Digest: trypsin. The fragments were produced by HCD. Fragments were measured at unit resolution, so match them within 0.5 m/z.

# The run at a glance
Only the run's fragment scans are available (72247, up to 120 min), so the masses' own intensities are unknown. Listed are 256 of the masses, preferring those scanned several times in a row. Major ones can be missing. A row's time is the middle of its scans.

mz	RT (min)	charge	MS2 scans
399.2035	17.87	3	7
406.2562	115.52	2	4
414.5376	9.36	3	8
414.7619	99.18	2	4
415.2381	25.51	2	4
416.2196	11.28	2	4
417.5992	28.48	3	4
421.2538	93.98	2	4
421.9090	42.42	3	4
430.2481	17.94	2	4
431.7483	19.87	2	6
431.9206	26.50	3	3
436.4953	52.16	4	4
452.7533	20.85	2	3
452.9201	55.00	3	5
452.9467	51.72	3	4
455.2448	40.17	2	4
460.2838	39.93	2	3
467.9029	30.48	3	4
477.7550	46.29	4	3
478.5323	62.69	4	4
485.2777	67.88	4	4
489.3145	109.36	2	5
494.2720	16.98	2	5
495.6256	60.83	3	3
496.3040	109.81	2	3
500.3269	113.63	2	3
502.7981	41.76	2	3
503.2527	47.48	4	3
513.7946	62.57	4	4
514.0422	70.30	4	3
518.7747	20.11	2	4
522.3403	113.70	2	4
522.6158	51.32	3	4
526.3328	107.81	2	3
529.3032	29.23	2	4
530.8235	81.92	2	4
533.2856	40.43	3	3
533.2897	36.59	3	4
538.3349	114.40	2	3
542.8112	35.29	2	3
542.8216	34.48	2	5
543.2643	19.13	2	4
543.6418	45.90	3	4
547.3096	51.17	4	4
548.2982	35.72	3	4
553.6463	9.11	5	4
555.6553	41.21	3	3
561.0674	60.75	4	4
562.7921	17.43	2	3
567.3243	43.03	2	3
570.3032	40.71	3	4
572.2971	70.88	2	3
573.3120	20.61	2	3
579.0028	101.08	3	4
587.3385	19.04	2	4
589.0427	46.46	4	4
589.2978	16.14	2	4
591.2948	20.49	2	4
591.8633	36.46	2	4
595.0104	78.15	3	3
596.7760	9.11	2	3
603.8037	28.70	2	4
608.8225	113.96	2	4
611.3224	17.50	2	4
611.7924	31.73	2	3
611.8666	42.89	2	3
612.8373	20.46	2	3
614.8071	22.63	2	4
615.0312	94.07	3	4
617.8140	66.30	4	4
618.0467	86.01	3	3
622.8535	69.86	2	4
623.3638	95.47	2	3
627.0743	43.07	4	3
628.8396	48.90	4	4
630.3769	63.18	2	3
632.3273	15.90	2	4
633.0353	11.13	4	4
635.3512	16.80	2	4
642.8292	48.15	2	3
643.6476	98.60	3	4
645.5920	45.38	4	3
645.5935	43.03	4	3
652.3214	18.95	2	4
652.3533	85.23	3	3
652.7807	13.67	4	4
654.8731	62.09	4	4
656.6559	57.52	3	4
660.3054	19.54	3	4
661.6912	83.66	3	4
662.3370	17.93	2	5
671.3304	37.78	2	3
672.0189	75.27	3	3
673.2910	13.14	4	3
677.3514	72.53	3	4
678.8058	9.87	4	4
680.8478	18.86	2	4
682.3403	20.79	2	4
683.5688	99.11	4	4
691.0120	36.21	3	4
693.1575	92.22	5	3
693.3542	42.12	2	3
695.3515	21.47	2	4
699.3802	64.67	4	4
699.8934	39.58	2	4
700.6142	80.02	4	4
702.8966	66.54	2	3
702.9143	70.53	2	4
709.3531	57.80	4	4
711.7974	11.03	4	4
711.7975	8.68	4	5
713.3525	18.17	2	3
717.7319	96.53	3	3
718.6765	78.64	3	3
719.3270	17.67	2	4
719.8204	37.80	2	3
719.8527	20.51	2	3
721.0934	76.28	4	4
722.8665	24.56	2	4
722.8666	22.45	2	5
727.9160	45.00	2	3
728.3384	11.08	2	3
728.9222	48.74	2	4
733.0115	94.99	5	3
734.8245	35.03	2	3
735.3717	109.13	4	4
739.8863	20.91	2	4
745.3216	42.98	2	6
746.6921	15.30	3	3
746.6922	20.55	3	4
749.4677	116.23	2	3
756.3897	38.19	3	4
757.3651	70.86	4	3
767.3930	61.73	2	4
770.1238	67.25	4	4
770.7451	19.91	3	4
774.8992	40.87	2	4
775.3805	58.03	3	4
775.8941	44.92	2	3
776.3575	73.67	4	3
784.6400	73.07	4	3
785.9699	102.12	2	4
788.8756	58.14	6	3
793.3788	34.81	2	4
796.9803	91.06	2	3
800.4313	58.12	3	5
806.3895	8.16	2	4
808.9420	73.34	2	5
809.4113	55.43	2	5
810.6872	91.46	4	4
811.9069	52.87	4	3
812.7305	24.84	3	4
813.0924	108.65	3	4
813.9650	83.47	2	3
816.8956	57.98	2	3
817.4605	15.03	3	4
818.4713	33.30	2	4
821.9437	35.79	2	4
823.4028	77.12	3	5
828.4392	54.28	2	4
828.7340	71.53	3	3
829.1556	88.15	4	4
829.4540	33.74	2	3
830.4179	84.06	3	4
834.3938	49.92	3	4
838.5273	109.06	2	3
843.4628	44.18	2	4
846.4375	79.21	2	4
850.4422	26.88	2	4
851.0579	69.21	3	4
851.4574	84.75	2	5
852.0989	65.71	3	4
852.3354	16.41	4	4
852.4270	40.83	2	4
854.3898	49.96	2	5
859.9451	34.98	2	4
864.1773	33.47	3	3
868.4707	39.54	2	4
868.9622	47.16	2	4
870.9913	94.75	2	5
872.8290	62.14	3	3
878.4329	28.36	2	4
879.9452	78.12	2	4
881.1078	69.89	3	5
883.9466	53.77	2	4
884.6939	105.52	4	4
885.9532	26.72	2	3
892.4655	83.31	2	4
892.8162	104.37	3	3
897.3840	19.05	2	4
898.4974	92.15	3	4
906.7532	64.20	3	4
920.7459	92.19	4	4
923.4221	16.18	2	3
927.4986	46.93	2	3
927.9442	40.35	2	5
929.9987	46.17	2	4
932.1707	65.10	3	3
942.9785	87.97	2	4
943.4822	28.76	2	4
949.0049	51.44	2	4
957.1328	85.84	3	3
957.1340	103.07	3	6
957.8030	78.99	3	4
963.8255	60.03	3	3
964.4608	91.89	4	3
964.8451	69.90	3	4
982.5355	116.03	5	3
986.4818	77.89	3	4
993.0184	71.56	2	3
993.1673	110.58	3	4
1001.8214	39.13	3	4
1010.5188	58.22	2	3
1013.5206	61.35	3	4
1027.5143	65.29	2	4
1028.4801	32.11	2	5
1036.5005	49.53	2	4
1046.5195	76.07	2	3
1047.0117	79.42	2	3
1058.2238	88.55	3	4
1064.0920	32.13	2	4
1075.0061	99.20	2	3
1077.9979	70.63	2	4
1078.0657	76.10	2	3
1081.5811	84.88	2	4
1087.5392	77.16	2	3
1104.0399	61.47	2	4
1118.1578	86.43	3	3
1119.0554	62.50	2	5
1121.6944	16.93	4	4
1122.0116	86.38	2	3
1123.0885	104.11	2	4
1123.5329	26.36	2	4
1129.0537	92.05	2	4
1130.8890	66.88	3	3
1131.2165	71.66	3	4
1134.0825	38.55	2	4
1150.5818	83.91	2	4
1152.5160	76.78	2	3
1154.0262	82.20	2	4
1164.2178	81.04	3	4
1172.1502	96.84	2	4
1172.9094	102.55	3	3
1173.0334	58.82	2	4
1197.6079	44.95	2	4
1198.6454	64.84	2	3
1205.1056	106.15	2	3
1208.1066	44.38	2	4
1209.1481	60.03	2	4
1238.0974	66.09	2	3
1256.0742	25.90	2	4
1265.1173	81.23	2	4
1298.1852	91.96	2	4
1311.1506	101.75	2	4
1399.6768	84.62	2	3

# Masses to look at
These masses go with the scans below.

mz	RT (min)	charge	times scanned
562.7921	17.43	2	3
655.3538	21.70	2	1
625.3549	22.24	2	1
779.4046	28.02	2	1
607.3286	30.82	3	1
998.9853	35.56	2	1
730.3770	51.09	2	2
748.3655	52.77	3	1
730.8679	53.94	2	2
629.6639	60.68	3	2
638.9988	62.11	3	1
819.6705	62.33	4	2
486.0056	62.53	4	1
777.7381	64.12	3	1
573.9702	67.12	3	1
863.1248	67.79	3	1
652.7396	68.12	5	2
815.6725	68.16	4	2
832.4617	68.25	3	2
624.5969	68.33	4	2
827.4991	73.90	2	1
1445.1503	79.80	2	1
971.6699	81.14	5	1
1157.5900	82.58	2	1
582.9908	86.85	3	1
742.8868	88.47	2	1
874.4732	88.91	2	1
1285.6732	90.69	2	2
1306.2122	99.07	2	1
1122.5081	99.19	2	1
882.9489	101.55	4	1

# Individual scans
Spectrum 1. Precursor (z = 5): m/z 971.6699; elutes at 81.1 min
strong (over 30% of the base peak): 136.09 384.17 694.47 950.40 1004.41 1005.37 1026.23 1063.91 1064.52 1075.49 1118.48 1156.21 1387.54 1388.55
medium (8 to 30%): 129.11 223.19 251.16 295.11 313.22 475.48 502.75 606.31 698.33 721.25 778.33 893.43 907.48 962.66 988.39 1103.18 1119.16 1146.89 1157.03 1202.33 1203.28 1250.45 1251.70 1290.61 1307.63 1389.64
Sequence: HIAHDFNDPLTWSHNRVEGKQEYTSLLYIPSQAPWDMWNR with an M+2 precursor - likely, 80%
Fragment ions: 136.09 is imm Y, 223.19 is a(2)+, 251.16 is b(2)+, 502.75 is y(7)++, 606.31 is y(4)+, 694.47 is y(11)++, 721.25 is y(5)+, 893.43 is b(15)++, 907.48 is y(6)+, 950.40 is b(8)+, 1004.41 is y(7)+, 1005.37 is y(7)+ M+1, 1026.23 is b(26)+++, 1063.91 is b(27)+++, 1075.49 is y(8)+, 1118.48 is b(28)+++, 1156.21 is b(29)+++, 1290.61 is y(10)+, 1387.54 is y(11)+, 1388.55 is y(11)+ M+1

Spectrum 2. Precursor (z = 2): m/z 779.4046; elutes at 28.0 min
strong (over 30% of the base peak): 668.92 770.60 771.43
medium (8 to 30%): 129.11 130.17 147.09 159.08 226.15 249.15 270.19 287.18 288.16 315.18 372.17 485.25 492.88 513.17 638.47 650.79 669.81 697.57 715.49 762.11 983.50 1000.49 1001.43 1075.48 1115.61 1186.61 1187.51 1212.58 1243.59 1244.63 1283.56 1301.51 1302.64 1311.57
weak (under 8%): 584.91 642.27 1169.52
Sequence: QWGWTQGRWPKK - near certain, 99%
Fragment ions: 129.11 is y(1)-H2O+, 147.09 is y(1)+, 159.08 is imm W, 287.18 is a(2)+, 315.18 is b(2)+, 372.17 is b(3)+ or y(3)+, 642.27 is b(5)-NH3+, 715.49 is y(11)++, 770.60 is prec-H2O++, 771.43 is y(6)+, 983.50 is y(8)-NH3+ or b(8)-NH3+, 1000.49 is b(8)+ or y(8)+, 1186.61 is y(9)+, 1187.51 is y(9)+ M+1, 1243.59 is y(10)+, 1244.63 is y(10)+ M+1, 1283.56 is b(10)+

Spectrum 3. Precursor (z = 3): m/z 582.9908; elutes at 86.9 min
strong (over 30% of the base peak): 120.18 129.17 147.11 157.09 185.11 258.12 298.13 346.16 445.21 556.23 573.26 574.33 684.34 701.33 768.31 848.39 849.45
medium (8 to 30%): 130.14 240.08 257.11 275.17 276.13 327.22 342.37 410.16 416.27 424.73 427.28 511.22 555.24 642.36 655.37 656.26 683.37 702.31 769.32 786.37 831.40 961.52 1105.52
Sequence: IAIVNMGSLFQQVAQK - near certain, 99%
Fragment ions: 120.18 is imm F, 147.11 is y(1)+, 157.09 is a(2)+, 185.11 is b(2)+, 257.11 is y(2)-H2O+, 258.12 is y(2)-NH3+, 275.17 is y(2)+, 298.13 is b(3)+, 346.16 is y(3)+, 424.73 is y(7)++, 427.28 is y(4)-H2O+, 445.21 is y(4)+, 511.22 is b(5)+, 555.24 is y(5)-H2O+, 556.23 is y(5)-NH3+, 573.26 is y(5)+, 642.36 is b(6)+, 683.37 is y(6)-H2O+, 684.34 is y(6)-NH3+, 701.33 is y(6)+, 702.31 is y(6)+ M+1, 768.31 is b(8)-H2O+, 786.37 is b(8)+, 831.40 is y(7)-NH3+, 848.39 is y(7)+, 849.45 is y(7)+ M+1, 961.52 is y(8)+, 1105.52 is y(10)+

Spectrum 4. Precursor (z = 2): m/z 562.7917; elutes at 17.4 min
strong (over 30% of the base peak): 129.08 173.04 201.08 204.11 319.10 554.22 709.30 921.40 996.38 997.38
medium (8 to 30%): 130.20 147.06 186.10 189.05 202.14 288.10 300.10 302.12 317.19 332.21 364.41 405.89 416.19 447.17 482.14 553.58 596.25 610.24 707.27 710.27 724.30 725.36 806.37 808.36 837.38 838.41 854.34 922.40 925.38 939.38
Sequence: KGMVLNYN(deam)GK - near certain, 99%
Fragment ions: 129.08 is y(1)-H2O+, 147.06 is y(1)+, 186.10 is b(2)+, 204.11 is y(2)+, 300.10 is b(3)-NH3+, 302.12 is y(3)-NH3+, 317.19 is b(3)+, 319.10 is y(3)+, 416.19 is b(4)+, 482.14 is y(4)+, 554.22 is prec-H2O++, 596.25 is y(5)+, 709.30 is y(6)+, 710.27 is y(6)+ M+1, 806.37 is b(7)+, 808.36 is y(7)+, 921.40 is b(8)+, 939.38 is y(8)+, 996.38 is y(9)+, 997.38 is y(9)+ M+1

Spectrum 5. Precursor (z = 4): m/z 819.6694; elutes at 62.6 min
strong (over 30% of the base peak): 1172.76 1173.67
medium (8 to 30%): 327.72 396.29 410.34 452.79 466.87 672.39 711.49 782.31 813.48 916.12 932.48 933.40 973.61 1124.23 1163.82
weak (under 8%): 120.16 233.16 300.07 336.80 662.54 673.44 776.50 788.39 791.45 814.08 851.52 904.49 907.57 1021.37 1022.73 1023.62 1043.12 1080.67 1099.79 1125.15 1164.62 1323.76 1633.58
Sequence: GRPITM(ox)FIPSDVDNYDDIRTELPPEKLK - very likely, 90%
Fragment ions: 120.16 is imm F, 327.72 is b(6)-H2O++, 336.80 is b(6)++, 396.29 is a(4)+, 410.34 is b(7)++, 466.87 is b(8)++, 662.54 is y(11)++, 672.39 is b(6)+, 673.44 is b(6)+ M+1, 711.49 is y(6)+, 782.31 is y(20)+++, 791.45 is a(7)+, 904.49 is a(8)+, 916.12 is y(15)++, 932.48 is b(8)+, 933.40 is b(8)+ M+1, 973.61 is y(16)++, 1080.67 is y(18)++, 1124.23 is y(19)++, 1163.82 is y(20)-H2O++, 1172.76 is y(20)++, 1323.76 is y(11)+

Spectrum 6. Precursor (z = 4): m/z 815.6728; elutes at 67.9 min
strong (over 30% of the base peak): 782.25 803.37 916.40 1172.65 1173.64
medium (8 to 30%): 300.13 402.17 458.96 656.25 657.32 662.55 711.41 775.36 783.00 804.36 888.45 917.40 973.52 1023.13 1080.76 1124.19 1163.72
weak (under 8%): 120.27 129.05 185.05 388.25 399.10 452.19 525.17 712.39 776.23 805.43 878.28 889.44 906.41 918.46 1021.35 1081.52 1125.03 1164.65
Compared with scan 5, the neutral mass is about 15.99 Da lighter. The peaks in common include scan 5's y(6)+, y(11)++, y(16)++, y(18)++, y(19)++, y(20)++ and y(20)+++. Moved by the same mass, divided by the ion's charge: scan 5's b(6)+ to 656.25, b(7)++ to 402.17, b(8)++ to 458.96.
Sequence: GRPITMFIPSDVDNYDDIRTELPPEKLK - very likely, 90%
Fragment ions: 129.05 is y(1)-H2O+, 388.25 is y(3)+, 402.17 is b(7)++, 458.96 is b(8)++, 525.17 is b(5)+, 656.25 is b(6)+, 657.32 is b(6)+ M+1, 662.55 is y(11)++, 711.41 is y(6)+, 775.36 is a(7)+, 782.25 is y(20)+++, 803.37 is b(7)+, 804.36 is b(7)+ M+1, 888.45 is a(8)+, 916.40 is b(8)+ or y(15)++, 973.52 is y(16)++, 1023.13 is y(17)++, 1080.76 is y(18)++, 1124.19 is y(19)++, 1163.72 is y(20)-H2O++, 1172.65 is y(20)++

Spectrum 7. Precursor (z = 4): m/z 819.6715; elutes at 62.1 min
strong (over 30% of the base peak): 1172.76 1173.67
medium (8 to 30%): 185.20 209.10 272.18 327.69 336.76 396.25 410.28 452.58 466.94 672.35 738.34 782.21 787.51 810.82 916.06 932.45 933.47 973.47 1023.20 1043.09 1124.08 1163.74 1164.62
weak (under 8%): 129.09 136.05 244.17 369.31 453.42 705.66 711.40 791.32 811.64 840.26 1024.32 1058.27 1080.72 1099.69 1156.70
Same precursor as scan 5. The peaks in common include scan 5's b(8)++, y(6)+, y(15)++, y(16)++, y(18)++, y(19)++, y(20)++ and y(20)+++.
Sequence: GRPITM(ox)FIPSDVDNYDDIRTELPPEKLK - very likely, 90%
Fragment ions: 129.09 is y(1)-H2O+, 136.05 is imm Y, 336.76 is b(6)++, 396.25 is a(4)+, 410.28 is b(7)++, 466.94 is b(8)++, 672.35 is b(6)+, 711.40 is y(6)+, 782.21 is y(20)+++, 916.06 is y(15)++, 932.45 is b(8)+, 933.47 is b(8)+ M+1, 973.47 is y(16)++, 1023.20 is y(17)++, 1080.72 is y(18)++, 1099.69 is b(10)-NH3+, 1124.08 is y(19)++, 1163.74 is y(20)-H2O++, 1172.76 is y(20)++

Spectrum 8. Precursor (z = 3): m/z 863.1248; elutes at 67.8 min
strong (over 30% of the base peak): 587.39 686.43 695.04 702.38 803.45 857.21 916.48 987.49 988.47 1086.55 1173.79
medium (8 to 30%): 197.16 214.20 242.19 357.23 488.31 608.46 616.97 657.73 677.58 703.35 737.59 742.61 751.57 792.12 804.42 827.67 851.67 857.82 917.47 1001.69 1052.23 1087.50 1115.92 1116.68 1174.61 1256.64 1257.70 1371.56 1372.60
Sequence: QLDQTTQRFNVGLVAITDVQNAR - near certain, 99%
Fragment ions: 214.20 is a(2)+, 242.19 is b(2)+, 357.23 is b(3)+, 488.31 is y(4)+, 587.39 is y(5)+, 616.97 is b(10)++, 695.04 is b(12)++, 702.38 is y(6)+, 703.35 is y(6)+ M+1, 742.61 is b(13)-H2O++, 751.57 is b(13)++, 792.12 is b(14)-H2O++, 803.45 is y(7)+, 804.42 is y(7)+ M+1, 827.67 is b(15)-H2O++, 857.21 is prec-H2O+++, 916.48 is y(8)+, 917.47 is y(8)+ M+1, 987.49 is y(9)+, 988.47 is y(9)+ M+1, 1001.69 is y(18)++, 1052.23 is y(19)++, 1086.55 is y(10)+, 1087.50 is y(10)+ M+1, 1115.92 is y(20)++, 1173.79 is y(21)++, 1256.64 is y(12)+, 1257.70 is y(12)+ M+1

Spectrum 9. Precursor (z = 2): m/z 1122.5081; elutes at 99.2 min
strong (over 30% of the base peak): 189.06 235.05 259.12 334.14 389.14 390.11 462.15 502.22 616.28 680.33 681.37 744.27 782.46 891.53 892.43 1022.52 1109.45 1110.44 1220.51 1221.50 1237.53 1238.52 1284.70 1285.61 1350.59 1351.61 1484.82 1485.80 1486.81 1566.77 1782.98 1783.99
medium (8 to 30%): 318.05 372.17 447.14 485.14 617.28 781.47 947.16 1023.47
Sequence: GMEEMTSQLQSMFQNLGGQK - near certain, 99%
Fragment ions: 189.06 is b(2)+, 318.05 is b(3)+, 372.17 is y(4)-NH3+, 389.14 is y(4)+, 447.14 is b(4)+, 485.14 is y(5)-NH3+, 502.22 is y(5)+, 616.28 is y(6)+, 617.28 is y(6)+ M+1, 744.27 is y(7)+, 891.53 is y(8)+, 892.43 is y(8)+ M+1, 1022.52 is y(9)+, 1023.47 is y(9)+ M+1, 1109.45 is y(10)+, 1110.44 is y(10)+ M+1, 1237.53 is y(11)+, 1238.52 is y(11)+ M+1, 1350.59 is y(12)+, 1351.61 is y(12)+ M+1

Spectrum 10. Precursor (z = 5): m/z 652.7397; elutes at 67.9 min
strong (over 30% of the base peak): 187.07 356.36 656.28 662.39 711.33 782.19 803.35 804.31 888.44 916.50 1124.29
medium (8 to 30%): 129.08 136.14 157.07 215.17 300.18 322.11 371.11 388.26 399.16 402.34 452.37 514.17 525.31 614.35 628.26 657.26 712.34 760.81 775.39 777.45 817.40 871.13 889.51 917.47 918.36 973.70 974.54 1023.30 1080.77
Same neutral mass as scan 6, in a different charge state and at about the same time. Shared peaks include that scan's y(3)+, y(6)+, y(11)++, y(16)++, y(17)++, y(18)++, y(19)++ and y(20)+++.
Sequence: GRPITMFIPSDVDNYDDIRTELPPEKLK - very likely, 90%
Fragment ions: 129.08 is y(1)-H2O+, 136.14 is imm Y, 356.36 is y(6)++, 371.11 is y(3)-NH3+, 388.26 is y(3)+, 402.34 is b(7)++, 525.31 is b(5)+, 614.35 is y(5)+, 628.26 is a(6)+, 656.28 is b(6)+, 657.26 is b(6)+ M+1, 662.39 is y(11)++, 711.33 is y(6)+, 712.34 is y(6)+ M+1, 775.39 is a(7)+, 777.45 is y(13)++, 782.19 is y(20)+++, 803.35 is b(7)+, 804.31 is b(7)+ M+1, 888.44 is a(8)+, 973.70 is y(16)++, 1023.30 is y(17)++, 1080.77 is y(18)++, 1124.29 is y(19)++

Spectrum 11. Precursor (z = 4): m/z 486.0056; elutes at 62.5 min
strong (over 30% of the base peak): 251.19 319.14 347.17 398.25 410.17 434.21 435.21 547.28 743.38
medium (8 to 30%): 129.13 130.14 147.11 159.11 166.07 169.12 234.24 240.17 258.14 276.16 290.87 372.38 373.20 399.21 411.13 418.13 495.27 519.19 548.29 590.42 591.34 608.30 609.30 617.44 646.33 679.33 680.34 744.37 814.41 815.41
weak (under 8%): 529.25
Sequence: (ac)-SANAETQTPQQPVKKSGK - near certain, 99%
Fragment ions: 129.13 is y(1)-H2O+, 147.11 is y(1)+, 372.38 is y(7)++, 529.25 is y(5)-H2O+, 547.28 is y(5)+, 548.29 is y(5)+ M+1, 646.33 is y(6)+, 743.38 is y(7)+, 814.41 is y(15)++

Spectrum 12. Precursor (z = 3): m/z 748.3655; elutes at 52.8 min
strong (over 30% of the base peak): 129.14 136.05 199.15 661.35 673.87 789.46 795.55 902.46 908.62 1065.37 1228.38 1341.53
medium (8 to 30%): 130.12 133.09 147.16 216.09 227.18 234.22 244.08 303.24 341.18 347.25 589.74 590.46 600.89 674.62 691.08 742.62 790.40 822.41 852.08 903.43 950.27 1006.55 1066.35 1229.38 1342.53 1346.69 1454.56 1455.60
Sequence: GDYEDRVDDYIIKNAELSK - near certain, 99%
Fragment ions: 129.14 is y(1)-H2O+, 136.05 is imm Y, 147.16 is y(1)+, 216.09 is y(2)-H2O+, 234.22 is y(2)+, 347.25 is y(3)+, 589.74 is y(10)++, 661.35 is y(6)+, 691.08 is y(17)+++, 742.62 is prec-H2O+++, 789.46 is y(7)+, 790.40 is y(7)+ M+1, 902.46 is y(8)+, 903.43 is y(8)+ M+1, 950.27 is b(8)+, 1065.37 is b(9)+, 1066.35 is b(9)+ M+1, 1228.38 is b(10)+, 1229.38 is b(10)+ M+1, 1341.53 is b(11)+, 1342.53 is b(11)+ M+1, 1454.56 is b(12)+, 1455.60 is b(12)+ M+1

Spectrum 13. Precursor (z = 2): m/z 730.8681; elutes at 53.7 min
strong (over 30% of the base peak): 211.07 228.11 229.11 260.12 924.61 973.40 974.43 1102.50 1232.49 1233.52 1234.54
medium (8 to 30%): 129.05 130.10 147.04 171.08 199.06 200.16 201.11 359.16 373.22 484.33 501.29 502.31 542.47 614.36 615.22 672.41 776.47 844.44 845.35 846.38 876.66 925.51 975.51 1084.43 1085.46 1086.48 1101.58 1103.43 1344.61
Sequence: VQMQEDDIQ(deam)LLK - very likely, 85%; VQMQ(deam)EDDIQLLK - long shot, 10%
These differ only in where the modification sits.
Fragment ions (first sequence): 129.05 is y(1)-H2O+, 147.04 is y(1)+, 211.07 is b(2)-NH3+, 228.11 is b(2)+, 260.12 is y(2)+, 359.16 is b(3)+, 373.22 is y(3)+, 484.33 is y(4)-H2O+, 502.31 is y(4)+, 615.22 is y(5)+, 672.41 is y(11)-H2O++, 845.35 is y(7)+, 846.38 is y(7)+ M+1, 974.43 is y(8)+, 975.51 is y(8)+ M+1, 1084.43 is y(9)-H2O+, 1085.46 is y(9)-NH3+, 1086.48 is y(9)-NH3+ M+1, 1102.50 is y(9)+, 1103.43 is y(9)+ M+1, 1233.52 is y(10)+, 1234.54 is y(10)+ M+1, 1344.61 is y(11)-NH3+

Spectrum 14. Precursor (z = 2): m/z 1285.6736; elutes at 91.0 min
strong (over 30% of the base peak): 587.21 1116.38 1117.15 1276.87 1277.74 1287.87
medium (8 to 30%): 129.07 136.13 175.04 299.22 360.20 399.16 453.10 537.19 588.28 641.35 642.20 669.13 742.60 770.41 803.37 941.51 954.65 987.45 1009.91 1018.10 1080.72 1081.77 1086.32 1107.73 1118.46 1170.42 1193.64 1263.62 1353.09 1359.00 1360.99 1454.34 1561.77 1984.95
Compared with scan 8, the neutral mass is about 17.02 Da lighter. Shared peaks include scan 8's y(5)+, y(7)+, y(9)+, y(10)+ and y(20)++.
Sequence: (pyro)-QLDQTTQRFNVGLVAITDVQNAR - very likely, 90%
Fragment ions: 175.04 is y(1)+, 360.20 is y(3)+, 587.21 is y(5)+, 588.28 is y(5)+ M+1, 770.41 is a(7)+, 803.37 is y(7)+, 954.65 is b(8)+, 987.45 is y(9)+, 1086.32 is y(10)+, 1116.38 is y(20)++, 1276.87 is prec-H2O++, 1984.95 is y(18)-NH3+

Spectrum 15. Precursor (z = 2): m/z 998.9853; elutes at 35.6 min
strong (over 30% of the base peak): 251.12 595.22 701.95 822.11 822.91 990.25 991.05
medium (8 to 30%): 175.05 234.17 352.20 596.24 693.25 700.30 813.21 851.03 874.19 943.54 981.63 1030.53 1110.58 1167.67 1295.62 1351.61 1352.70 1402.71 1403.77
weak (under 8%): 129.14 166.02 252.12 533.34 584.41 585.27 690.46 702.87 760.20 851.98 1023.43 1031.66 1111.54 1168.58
Sequence: LHTQDQFSPFSFSSGRR - very likely, 90%
Fragment ions: 175.05 is y(1)+, 251.12 is b(2)+, 352.20 is b(3)+, 595.22 is b(5)+, 596.24 is b(5)+ M+1, 701.95 is y(12)++, 874.19 is y(15)++, 943.54 is y(8)+, 990.25 is prec-H2O++, 1023.43 is y(9)-NH3+, 1110.58 is y(10)-NH3+, 1111.54 is y(10)-NH3+ M+1, 1402.71 is y(12)+, 1403.77 is y(12)+ M+1

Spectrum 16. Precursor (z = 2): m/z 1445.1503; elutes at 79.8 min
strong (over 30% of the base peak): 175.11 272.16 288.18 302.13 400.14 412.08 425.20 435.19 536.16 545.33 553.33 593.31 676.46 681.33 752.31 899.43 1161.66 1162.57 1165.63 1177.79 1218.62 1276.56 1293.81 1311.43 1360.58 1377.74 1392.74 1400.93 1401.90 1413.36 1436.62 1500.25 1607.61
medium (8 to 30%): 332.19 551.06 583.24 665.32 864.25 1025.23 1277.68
Sequence: GDVYTGLQAETFSEDDFDFAQQHLR - near certain, 99%
Fragment ions: 175.11 is y(1)+, 272.16 is b(3)+, 288.18 is y(2)+, 332.19 is y(5)-H2O++, 425.20 is y(3)+, 435.19 is b(4)+, 536.16 is b(5)+, 553.33 is y(4)+, 593.31 is b(6)+, 681.33 is y(5)+, 752.31 is y(6)+, 899.43 is y(7)+, 1161.66 is y(9)+, 1177.79 is y(20)++, 1276.56 is y(10)+, 1277.68 is y(10)+ M+1, 1607.61 is y(13)+

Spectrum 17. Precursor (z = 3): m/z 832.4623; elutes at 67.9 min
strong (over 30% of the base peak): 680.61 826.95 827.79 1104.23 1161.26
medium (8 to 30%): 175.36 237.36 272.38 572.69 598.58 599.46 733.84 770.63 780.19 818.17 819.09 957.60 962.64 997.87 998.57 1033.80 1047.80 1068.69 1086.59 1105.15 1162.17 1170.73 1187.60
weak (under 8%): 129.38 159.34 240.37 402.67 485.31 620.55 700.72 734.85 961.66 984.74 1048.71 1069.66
Sequence: SALADVVRRLNITEEQQAVLNR - near certain, 99%
Fragment ions: 159.34 is b(2)+, 175.36 is y(1)+, 272.38 is b(3)+, 598.58 is b(11)++, 700.72 is y(6)+, 780.19 is y(20)+++, 826.95 is prec-H2O+++, 957.60 is y(8)+, 962.64 is b(17)++, 997.87 is b(18)++, 1047.80 is b(19)++, 1086.59 is y(9)+, 1104.23 is b(20)++, 1161.26 is b(21)++, 1170.73 is y(10)-NH3+, 1187.60 is y(10)+

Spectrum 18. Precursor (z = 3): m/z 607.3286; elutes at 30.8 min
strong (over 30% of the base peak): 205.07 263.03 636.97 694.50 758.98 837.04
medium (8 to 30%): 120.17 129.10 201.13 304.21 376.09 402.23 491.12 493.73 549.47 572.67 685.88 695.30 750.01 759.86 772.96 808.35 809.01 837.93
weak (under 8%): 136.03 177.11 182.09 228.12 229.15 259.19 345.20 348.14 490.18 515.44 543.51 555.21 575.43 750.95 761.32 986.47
Sequence: FGVEDGSVAGLRTEVRK - near certain, 99%
Fragment ions: 120.17 is imm F, 129.10 is y(1)-H2O+, 177.11 is a(2)+, 205.07 is b(2)+, 304.21 is b(3)+, 402.23 is y(3)+, 515.44 is y(9)++, 636.97 is y(12)++, 685.88 is y(13)-NH3++ or y(13)-H2O++, 694.50 is y(13)++, 750.01 is y(14)-H2O++, 758.98 is y(14)++, 808.35 is y(15)++, 837.04 is y(16)++

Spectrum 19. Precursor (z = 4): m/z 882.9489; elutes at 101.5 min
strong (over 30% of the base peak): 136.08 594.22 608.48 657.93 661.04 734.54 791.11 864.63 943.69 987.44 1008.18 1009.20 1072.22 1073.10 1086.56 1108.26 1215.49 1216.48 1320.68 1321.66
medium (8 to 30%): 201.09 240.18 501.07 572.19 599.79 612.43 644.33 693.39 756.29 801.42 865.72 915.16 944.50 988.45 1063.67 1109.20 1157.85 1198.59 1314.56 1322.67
Sequence: K(carb)LFDRYYGEVAEEGTFLFPHVADTLGALQAK - long shot, 35%
Fragment ions: 136.08 is imm Y, 201.09 is y(2)-NH3+, 608.48 is b(9)++, 612.43 is y(12)++, 657.93 is b(10)++, 661.04 is y(13)++, 693.39 is b(11)++, 734.54 is y(14)++, 791.11 is y(15)++, 801.42 is y(8)+, 864.63 is y(16)++, 915.16 is y(17)++, 943.69 is y(18)++, 987.44 is y(10)+, 988.45 is y(10)+ M+1, 1008.18 is y(19)++, 1063.67 is y(20)-H2O++, 1072.22 is y(20)++, 1086.56 is y(11)+, 1108.26 is y(21)++, 1157.85 is y(22)++, 1198.59 is b(9)-NH3+, 1215.49 is b(9)+, 1216.48 is b(9)+ M+1, 1314.56 is b(10)+, 1320.68 is y(13)+, 1321.66 is y(13)+ M+1

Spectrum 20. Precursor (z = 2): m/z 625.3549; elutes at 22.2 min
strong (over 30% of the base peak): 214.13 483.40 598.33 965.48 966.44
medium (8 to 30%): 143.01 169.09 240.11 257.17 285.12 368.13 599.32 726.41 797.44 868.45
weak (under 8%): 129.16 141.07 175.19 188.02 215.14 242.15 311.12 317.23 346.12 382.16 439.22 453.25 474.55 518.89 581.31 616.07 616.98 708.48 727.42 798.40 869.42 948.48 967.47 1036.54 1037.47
Sequence: AAAAPAAQPALAAR - near certain, 99%
Fragment ions: 143.01 is b(2)+, 175.19 is y(1)+, 214.13 is b(3)+, 257.17 is a(4)+, 285.12 is b(4)+, 317.23 is y(3)+, 382.16 is b(5)+, 453.25 is b(6)+, 483.40 is y(10)++, 518.89 is y(11)++, 581.31 is y(6)-NH3+, 598.33 is y(6)+, 599.32 is y(6)+ M+1, 708.48 is y(7)-H2O+, 726.41 is y(7)+, 727.42 is y(7)+ M+1, 797.44 is y(8)+, 798.40 is y(8)+ M+1, 868.45 is y(9)+, 869.42 is y(9)+ M+1, 948.48 is y(10)-NH3+, 965.48 is y(10)+, 966.44 is y(10)+ M+1, 1036.54 is y(11)+, 1037.47 is y(11)+ M+1

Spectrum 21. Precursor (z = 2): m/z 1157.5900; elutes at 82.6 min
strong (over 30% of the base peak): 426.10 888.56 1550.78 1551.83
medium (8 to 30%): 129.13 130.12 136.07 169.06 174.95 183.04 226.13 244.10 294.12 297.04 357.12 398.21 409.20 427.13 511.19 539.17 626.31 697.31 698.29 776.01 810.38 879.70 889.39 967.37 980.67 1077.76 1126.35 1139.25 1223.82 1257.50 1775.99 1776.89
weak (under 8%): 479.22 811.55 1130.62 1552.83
Sequence: (pyro)-QANELPGAPSQEEAVIAFGKFK - near certain, 99%
Fragment ions: 129.13 is y(1)-H2O+, 183.04 is b(2)+, 294.12 is y(2)+, 297.04 is b(3)+, 398.21 is a(4)+, 409.20 is b(4)-NH3+, 426.10 is b(4)+, 427.13 is b(4)+ M+1, 479.22 is y(4)+, 511.19 is a(5)+, 539.17 is b(5)+, 626.31 is y(5)+, 697.31 is y(6)+, 776.01 is y(14)++, 810.38 is y(7)+, 888.56 is y(17)++, 980.67 is y(9)+, 1550.78 is y(14)+, 1551.83 is y(14)+ M+1, 1775.99 is y(17)+

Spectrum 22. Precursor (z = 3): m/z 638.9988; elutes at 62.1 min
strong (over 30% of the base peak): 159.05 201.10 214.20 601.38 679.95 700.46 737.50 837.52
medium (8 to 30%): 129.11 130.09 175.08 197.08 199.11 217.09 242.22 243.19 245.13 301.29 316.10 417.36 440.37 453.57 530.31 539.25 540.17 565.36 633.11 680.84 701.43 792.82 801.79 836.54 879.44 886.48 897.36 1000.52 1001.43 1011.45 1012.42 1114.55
Sequence: QLAEDPFNNWVALNK(fo)K - very likely, 85%
Fragment ions: 129.11 is y(1)-H2O+, 159.05 is imm W, 214.20 is a(2)+, 242.22 is b(2)+, 301.29 is y(5)++, 417.36 is y(3)+, 453.57 is y(11)+++, 530.31 is y(4)+, 539.25 is b(5)-H2O+, 540.17 is b(5)-H2O+ M+1, 601.38 is y(5)+, 633.11 is prec-H2O+++, 679.95 is y(11)++, 700.46 is y(6)+, 701.43 is y(6)+ M+1, 737.50 is y(12)++, 801.79 is y(13)++, 837.52 is y(14)++, 886.48 is y(7)+, 1000.52 is y(8)+, 1001.43 is y(8)+ M+1, 1011.45 is b(9)-H2O+, 1012.42 is b(9)-H2O+ M+1, 1114.55 is y(9)+

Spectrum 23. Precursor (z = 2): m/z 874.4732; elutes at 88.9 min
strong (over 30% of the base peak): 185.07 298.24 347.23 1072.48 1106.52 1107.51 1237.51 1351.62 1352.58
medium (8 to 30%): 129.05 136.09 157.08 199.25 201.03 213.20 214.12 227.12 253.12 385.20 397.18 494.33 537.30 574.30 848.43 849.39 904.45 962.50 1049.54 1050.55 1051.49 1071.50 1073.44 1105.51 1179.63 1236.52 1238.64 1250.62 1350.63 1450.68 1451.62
Sequence: IAIVNMGSLFQQVAQ(deam)K - very likely, 90%
Fragment ions: 129.05 is y(1)-H2O+, 157.08 is a(2)+, 185.07 is b(2)+, 298.24 is b(3)+, 347.23 is y(3)+, 397.18 is b(4)+, 494.33 is b(5)-NH3+, 574.30 is y(5)+, 849.39 is y(7)+, 962.50 is y(8)+, 1049.54 is y(9)+, 1050.55 is y(9)+ M+1, 1106.52 is y(10)+, 1107.51 is y(10)+ M+1, 1237.51 is y(11)+, 1238.64 is y(11)+ M+1, 1351.62 is y(12)+, 1352.58 is y(12)+ M+1, 1450.68 is y(13)+, 1451.62 is y(13)+ M+1

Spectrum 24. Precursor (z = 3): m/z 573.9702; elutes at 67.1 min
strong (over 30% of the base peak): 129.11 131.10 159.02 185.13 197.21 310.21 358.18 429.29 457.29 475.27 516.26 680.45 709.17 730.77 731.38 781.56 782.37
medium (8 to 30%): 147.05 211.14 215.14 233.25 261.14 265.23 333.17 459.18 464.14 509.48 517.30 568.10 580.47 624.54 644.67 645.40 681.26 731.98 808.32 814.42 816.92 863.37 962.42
Sequence: SATTAEELRALLMGEK - near certain, 99%
Fragment ions: 129.11 is y(1)-H2O+, 131.10 is a(2)+, 147.05 is y(1)+, 159.02 is b(2)+, 333.17 is y(3)+, 459.18 is y(8)++, 464.14 is y(4)+, 516.26 is y(9)++ or b(10)++, 568.10 is prec-H2O+++, 580.47 is y(10)++, 644.67 is y(11)++, 680.45 is y(12)++, 730.77 is y(13)++, 781.56 is y(14)++, 816.92 is y(15)++

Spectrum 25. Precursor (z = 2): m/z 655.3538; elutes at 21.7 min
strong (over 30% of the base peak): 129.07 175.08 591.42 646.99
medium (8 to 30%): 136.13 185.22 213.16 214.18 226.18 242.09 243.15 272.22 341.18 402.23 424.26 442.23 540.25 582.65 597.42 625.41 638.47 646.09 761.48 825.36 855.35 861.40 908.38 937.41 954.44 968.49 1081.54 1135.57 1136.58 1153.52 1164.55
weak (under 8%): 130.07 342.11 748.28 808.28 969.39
Sequence: KNIEFFEARR - near certain, 99%
Fragment ions: 175.08 is y(1)+, 226.18 is b(2)-NH3+, 243.15 is b(2)+, 402.23 is y(3)+, 591.42 is y(9)++, 808.28 is y(6)-NH3+, 825.36 is y(6)+, 908.38 is b(7)+, 937.41 is y(7)-NH3+, 954.44 is y(7)+, 1135.57 is b(9)+, 1136.58 is b(9)+ M+1, 1164.55 is y(9)-NH3+

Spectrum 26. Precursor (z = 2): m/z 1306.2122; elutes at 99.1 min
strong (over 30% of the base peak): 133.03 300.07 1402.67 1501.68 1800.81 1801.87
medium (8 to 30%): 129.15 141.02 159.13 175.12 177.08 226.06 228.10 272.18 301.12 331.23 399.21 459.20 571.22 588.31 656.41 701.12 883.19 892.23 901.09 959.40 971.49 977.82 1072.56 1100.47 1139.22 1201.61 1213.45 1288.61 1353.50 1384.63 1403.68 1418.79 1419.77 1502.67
Sequence: unidentified

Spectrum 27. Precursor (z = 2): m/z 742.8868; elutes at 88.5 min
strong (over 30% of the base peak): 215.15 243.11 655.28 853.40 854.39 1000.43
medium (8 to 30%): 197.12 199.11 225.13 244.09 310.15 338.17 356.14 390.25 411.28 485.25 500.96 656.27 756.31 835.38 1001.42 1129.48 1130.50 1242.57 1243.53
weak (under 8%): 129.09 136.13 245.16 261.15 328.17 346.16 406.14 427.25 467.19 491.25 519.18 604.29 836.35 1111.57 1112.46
Sequence: ELLEFPTPFTYK - near certain, 99%
Fragment ions: 129.09 is y(1)-H2O+, 136.13 is imm Y, 215.15 is a(2)+, 225.13 is b(2)-H2O+, 243.11 is b(2)+, 310.15 is y(2)+, 328.17 is a(3)+, 338.17 is b(3)-H2O+, 356.14 is b(3)+, 411.28 is y(3)+, 427.25 is y(7)++, 467.19 is b(4)-H2O+, 485.25 is b(4)+, 500.96 is y(8)++, 604.29 is a(5)+, 655.28 is y(5)+, 656.27 is y(5)+ M+1, 756.31 is y(6)+, 835.38 is y(7)-H2O+, 853.40 is y(7)+, 854.39 is y(7)+ M+1, 1000.43 is y(8)+, 1001.42 is y(8)+ M+1, 1111.57 is y(9)-H2O+, 1129.48 is y(9)+, 1130.50 is y(9)+ M+1, 1242.57 is y(10)+, 1243.53 is y(10)+ M+1

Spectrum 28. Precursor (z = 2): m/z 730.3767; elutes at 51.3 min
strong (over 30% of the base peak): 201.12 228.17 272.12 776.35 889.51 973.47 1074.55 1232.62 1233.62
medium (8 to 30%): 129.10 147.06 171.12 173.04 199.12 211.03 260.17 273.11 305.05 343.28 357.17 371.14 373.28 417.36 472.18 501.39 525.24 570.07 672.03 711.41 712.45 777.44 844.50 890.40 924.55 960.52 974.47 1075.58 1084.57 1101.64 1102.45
Compared with scan 13, the neutral mass is about 0.98 Da lighter. The peaks in common include that scan's b(2)+, y(1)+, y(2)+ and y(3)+.
Sequence: VQMQEDDIQLLK - near certain, 99%
Fragment ions: 129.10 is y(1)-H2O+, 147.06 is y(1)+, 211.03 is b(2)-NH3+, 228.17 is b(2)+, 260.17 is y(2)+, 373.28 is y(3)+, 501.39 is y(4)+, 672.03 is y(11)-H2O++, 711.41 is y(6)-H2O+, 844.50 is y(7)+, 973.47 is y(8)+, 974.47 is y(8)+ M+1, 1084.57 is y(9)-NH3+, 1101.64 is y(9)+, 1102.45 is y(9)+ M+1, 1232.62 is y(10)+, 1233.62 is y(10)+ M+1

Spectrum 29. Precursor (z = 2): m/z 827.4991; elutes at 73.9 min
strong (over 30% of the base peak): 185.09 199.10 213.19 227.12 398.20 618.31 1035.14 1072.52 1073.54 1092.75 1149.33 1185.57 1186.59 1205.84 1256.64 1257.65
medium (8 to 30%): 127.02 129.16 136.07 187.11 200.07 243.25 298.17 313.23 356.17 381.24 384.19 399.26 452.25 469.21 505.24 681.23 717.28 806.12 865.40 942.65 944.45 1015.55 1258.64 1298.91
Sequence: LLK(carb)ALGANLVLTEGAK - very likely, 90%
Fragment ions: 199.10 is a(2)+, 227.12 is b(2)+, 381.24 is b(3)-NH3+, 398.20 is b(3)+, 399.26 is b(3)+ M+1, 452.25 is b(4)-NH3+, 469.21 is b(4)+, 505.24 is y(5)+, 618.31 is y(6)+, 717.28 is y(7)+, 944.45 is y(9)+, 1015.55 is y(10)+, 1072.52 is y(11)+, 1073.54 is y(11)+ M+1, 1185.57 is y(12)+, 1186.59 is y(12)+ M+1, 1256.64 is y(13)+, 1257.65 is y(13)+ M+1

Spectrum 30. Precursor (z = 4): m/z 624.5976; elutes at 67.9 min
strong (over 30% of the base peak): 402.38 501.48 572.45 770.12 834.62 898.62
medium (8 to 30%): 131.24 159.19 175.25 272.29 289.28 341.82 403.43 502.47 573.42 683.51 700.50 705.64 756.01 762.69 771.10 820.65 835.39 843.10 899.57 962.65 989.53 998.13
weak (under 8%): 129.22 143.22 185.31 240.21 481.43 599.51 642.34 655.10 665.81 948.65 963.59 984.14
The same neutral mass as scan 17, at another charge and at about the same time. The peaks in common include scan 17's b(2)+, b(3)+, b(17)++, b(18)++, y(1)+ and y(6)+.
Sequence: SALADVVRRLNITEEQQAVLNR - near certain, 99%
Fragment ions: 131.24 is a(2)+, 159.19 is b(2)+, 175.25 is y(1)+, 272.29 is b(3)+, 289.28 is y(2)+, 402.38 is y(3)+, 403.43 is y(3)+ M+1, 501.48 is y(4)+, 502.47 is y(4)+ M+1, 572.45 is y(5)+, 573.42 is y(5)+ M+1, 599.51 is b(16)+++, 655.10 is b(12)++, 665.81 is b(18)+++, 683.51 is y(6)-NH3+, 700.50 is y(6)+, 705.64 is b(13)++, 770.12 is b(14)++, 834.62 is b(15)++, 898.62 is b(16)++, 962.65 is b(17)++, 998.13 is b(18)++

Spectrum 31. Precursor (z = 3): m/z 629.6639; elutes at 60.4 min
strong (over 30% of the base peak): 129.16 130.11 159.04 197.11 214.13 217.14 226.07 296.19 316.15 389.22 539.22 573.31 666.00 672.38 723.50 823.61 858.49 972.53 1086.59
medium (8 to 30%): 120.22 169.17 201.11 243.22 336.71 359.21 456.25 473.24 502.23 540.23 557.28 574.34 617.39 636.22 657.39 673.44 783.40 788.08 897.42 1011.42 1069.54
Relative to scan 22, this peptide measures about 28.00 Da lighter. Shifted by that mass: that scan's y(3)+ to 389.22, y(4)+ to 502.23, y(5)+ to 573.31, y(6)+ to 672.38, y(7)+ to 858.49.
Sequence: QLAEDPFNNWVALNKK - near certain, 99%
Fragment ions: 120.22 is imm F, 129.16 is y(1)-H2O+, 159.04 is imm W, 214.13 is a(2)+, 336.71 is y(6)++, 389.22 is y(3)+, 502.23 is y(4)+, 539.22 is b(5)-H2O+, 557.28 is b(5)+, 573.31 is y(5)+, 574.34 is y(5)+ M+1, 617.39 is y(10)++, 636.22 is b(6)-H2O+, 666.00 is y(11)++, 672.38 is y(6)+, 673.44 is y(6)+ M+1, 723.50 is y(12)++, 783.40 is b(7)-H2O+, 788.08 is y(13)++, 823.61 is y(14)++, 858.49 is y(7)+, 897.42 is b(8)-H2O+, 972.53 is y(8)+, 1011.42 is b(9)-H2O+, 1069.54 is y(9)-NH3+, 1086.59 is y(9)+

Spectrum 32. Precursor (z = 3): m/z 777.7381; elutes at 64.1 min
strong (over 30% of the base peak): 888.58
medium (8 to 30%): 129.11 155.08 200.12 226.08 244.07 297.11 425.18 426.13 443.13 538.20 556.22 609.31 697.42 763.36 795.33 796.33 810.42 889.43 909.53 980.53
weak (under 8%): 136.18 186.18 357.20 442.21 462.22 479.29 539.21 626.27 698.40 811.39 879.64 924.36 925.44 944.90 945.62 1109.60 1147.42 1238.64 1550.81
Relative to scan 21, the neutral mass is about 17.03 Da heavier. Shared peaks include scan 21's y(4)+, y(5)+, y(6)+, y(7)+, y(9)+, y(14)+ and y(17)++. Moved by the same mass: that scan's b(2)+ to 200.12, b(4)+ to 443.13, b(5)+ to 556.22.
Sequence: QANELPGAPSQEEAVIAFGKFK - near certain, 99%
Fragment ions: 129.11 is y(1)-H2O+, 200.12 is b(2)+, 297.11 is b(3)-NH3+, 425.18 is b(4)-H2O+, 426.13 is b(4)-NH3+, 443.13 is b(4)+, 462.22 is y(4)-NH3+, 479.29 is y(4)+, 538.20 is b(5)-H2O+ or b(11)-H2O++, 556.22 is b(5)+, 609.31 is y(5)-NH3+, 626.27 is y(5)+, 697.42 is y(6)+, 698.40 is y(6)+ M+1, 763.36 is b(8)-H2O+, 810.42 is y(7)+, 879.64 is y(17)-H2O++, 888.58 is y(17)++, 909.53 is y(8)+, 944.90 is y(18)++, 980.53 is y(9)+, 1109.60 is y(10)+, 1238.64 is y(11)+, 1550.81 is y(14)+

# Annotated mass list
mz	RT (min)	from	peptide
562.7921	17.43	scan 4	KGMVLNYN(deam)GK
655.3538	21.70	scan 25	KNIEFFEARR
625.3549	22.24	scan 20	AAAAPAAQPALAAR
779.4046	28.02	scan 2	QWGWTQGRWPKK
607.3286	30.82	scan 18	FGVEDGSVAGLRTEVRK
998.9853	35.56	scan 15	LHTQDQFSPFSFSSGRR
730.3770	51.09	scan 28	VQMQEDDIQLLK
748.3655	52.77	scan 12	GDYEDRVDDYIIKNAELSK
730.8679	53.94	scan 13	VQMQEDDIQ(deam)LLK (site uncertain)
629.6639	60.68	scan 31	QLAEDPFNNWVALNKK
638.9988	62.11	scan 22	QLAEDPFNNWVALNK(fo)K
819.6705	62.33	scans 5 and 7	GRPITM(ox)FIPSDVDNYDDIRTELPPEKLK
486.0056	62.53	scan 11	(ac)-SANAETQTPQQPVKKSGK
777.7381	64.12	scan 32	QANELPGAPSQEEAVIAFGKFK
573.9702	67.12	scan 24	SATTAEELRALLMGEK
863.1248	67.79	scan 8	QLDQTTQRFNVGLVAITDVQNAR
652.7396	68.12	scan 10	GRPITMFIPSDVDNYDDIRTELPPEKLK
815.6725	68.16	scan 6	GRPITMFIPSDVDNYDDIRTELPPEKLK
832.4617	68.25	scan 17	SALADVVRRLNITEEQQAVLNR
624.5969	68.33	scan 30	SALADVVRRLNITEEQQAVLNR
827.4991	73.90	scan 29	LLK(carb)ALGANLVLTEGAK
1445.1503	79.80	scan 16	GDVYTGLQAETFSEDDFDFAQQHLR
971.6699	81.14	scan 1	HIAHDFNDPLTWSHNRVEGKQEYTSLLYIPSQAPWDMWNR with an M+2 precursor (uncertain)
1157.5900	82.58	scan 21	(pyro)-QANELPGAPSQEEAVIAFGKFK
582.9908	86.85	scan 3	IAIVNMGSLFQQVAQK
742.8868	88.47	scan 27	ELLEFPTPFTYK
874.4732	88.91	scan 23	IAIVNMGSLFQQVAQ(deam)K
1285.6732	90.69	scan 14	(pyro)-QLDQTTQRFNVGLVAITDVQNAR
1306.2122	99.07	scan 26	unassigned
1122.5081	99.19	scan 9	GMEEMTSQLQSMFQNLGGQK
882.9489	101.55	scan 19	K(carb)LFDRYYGEVAEEGTFLFPHVADTLGALQAK (only a guess)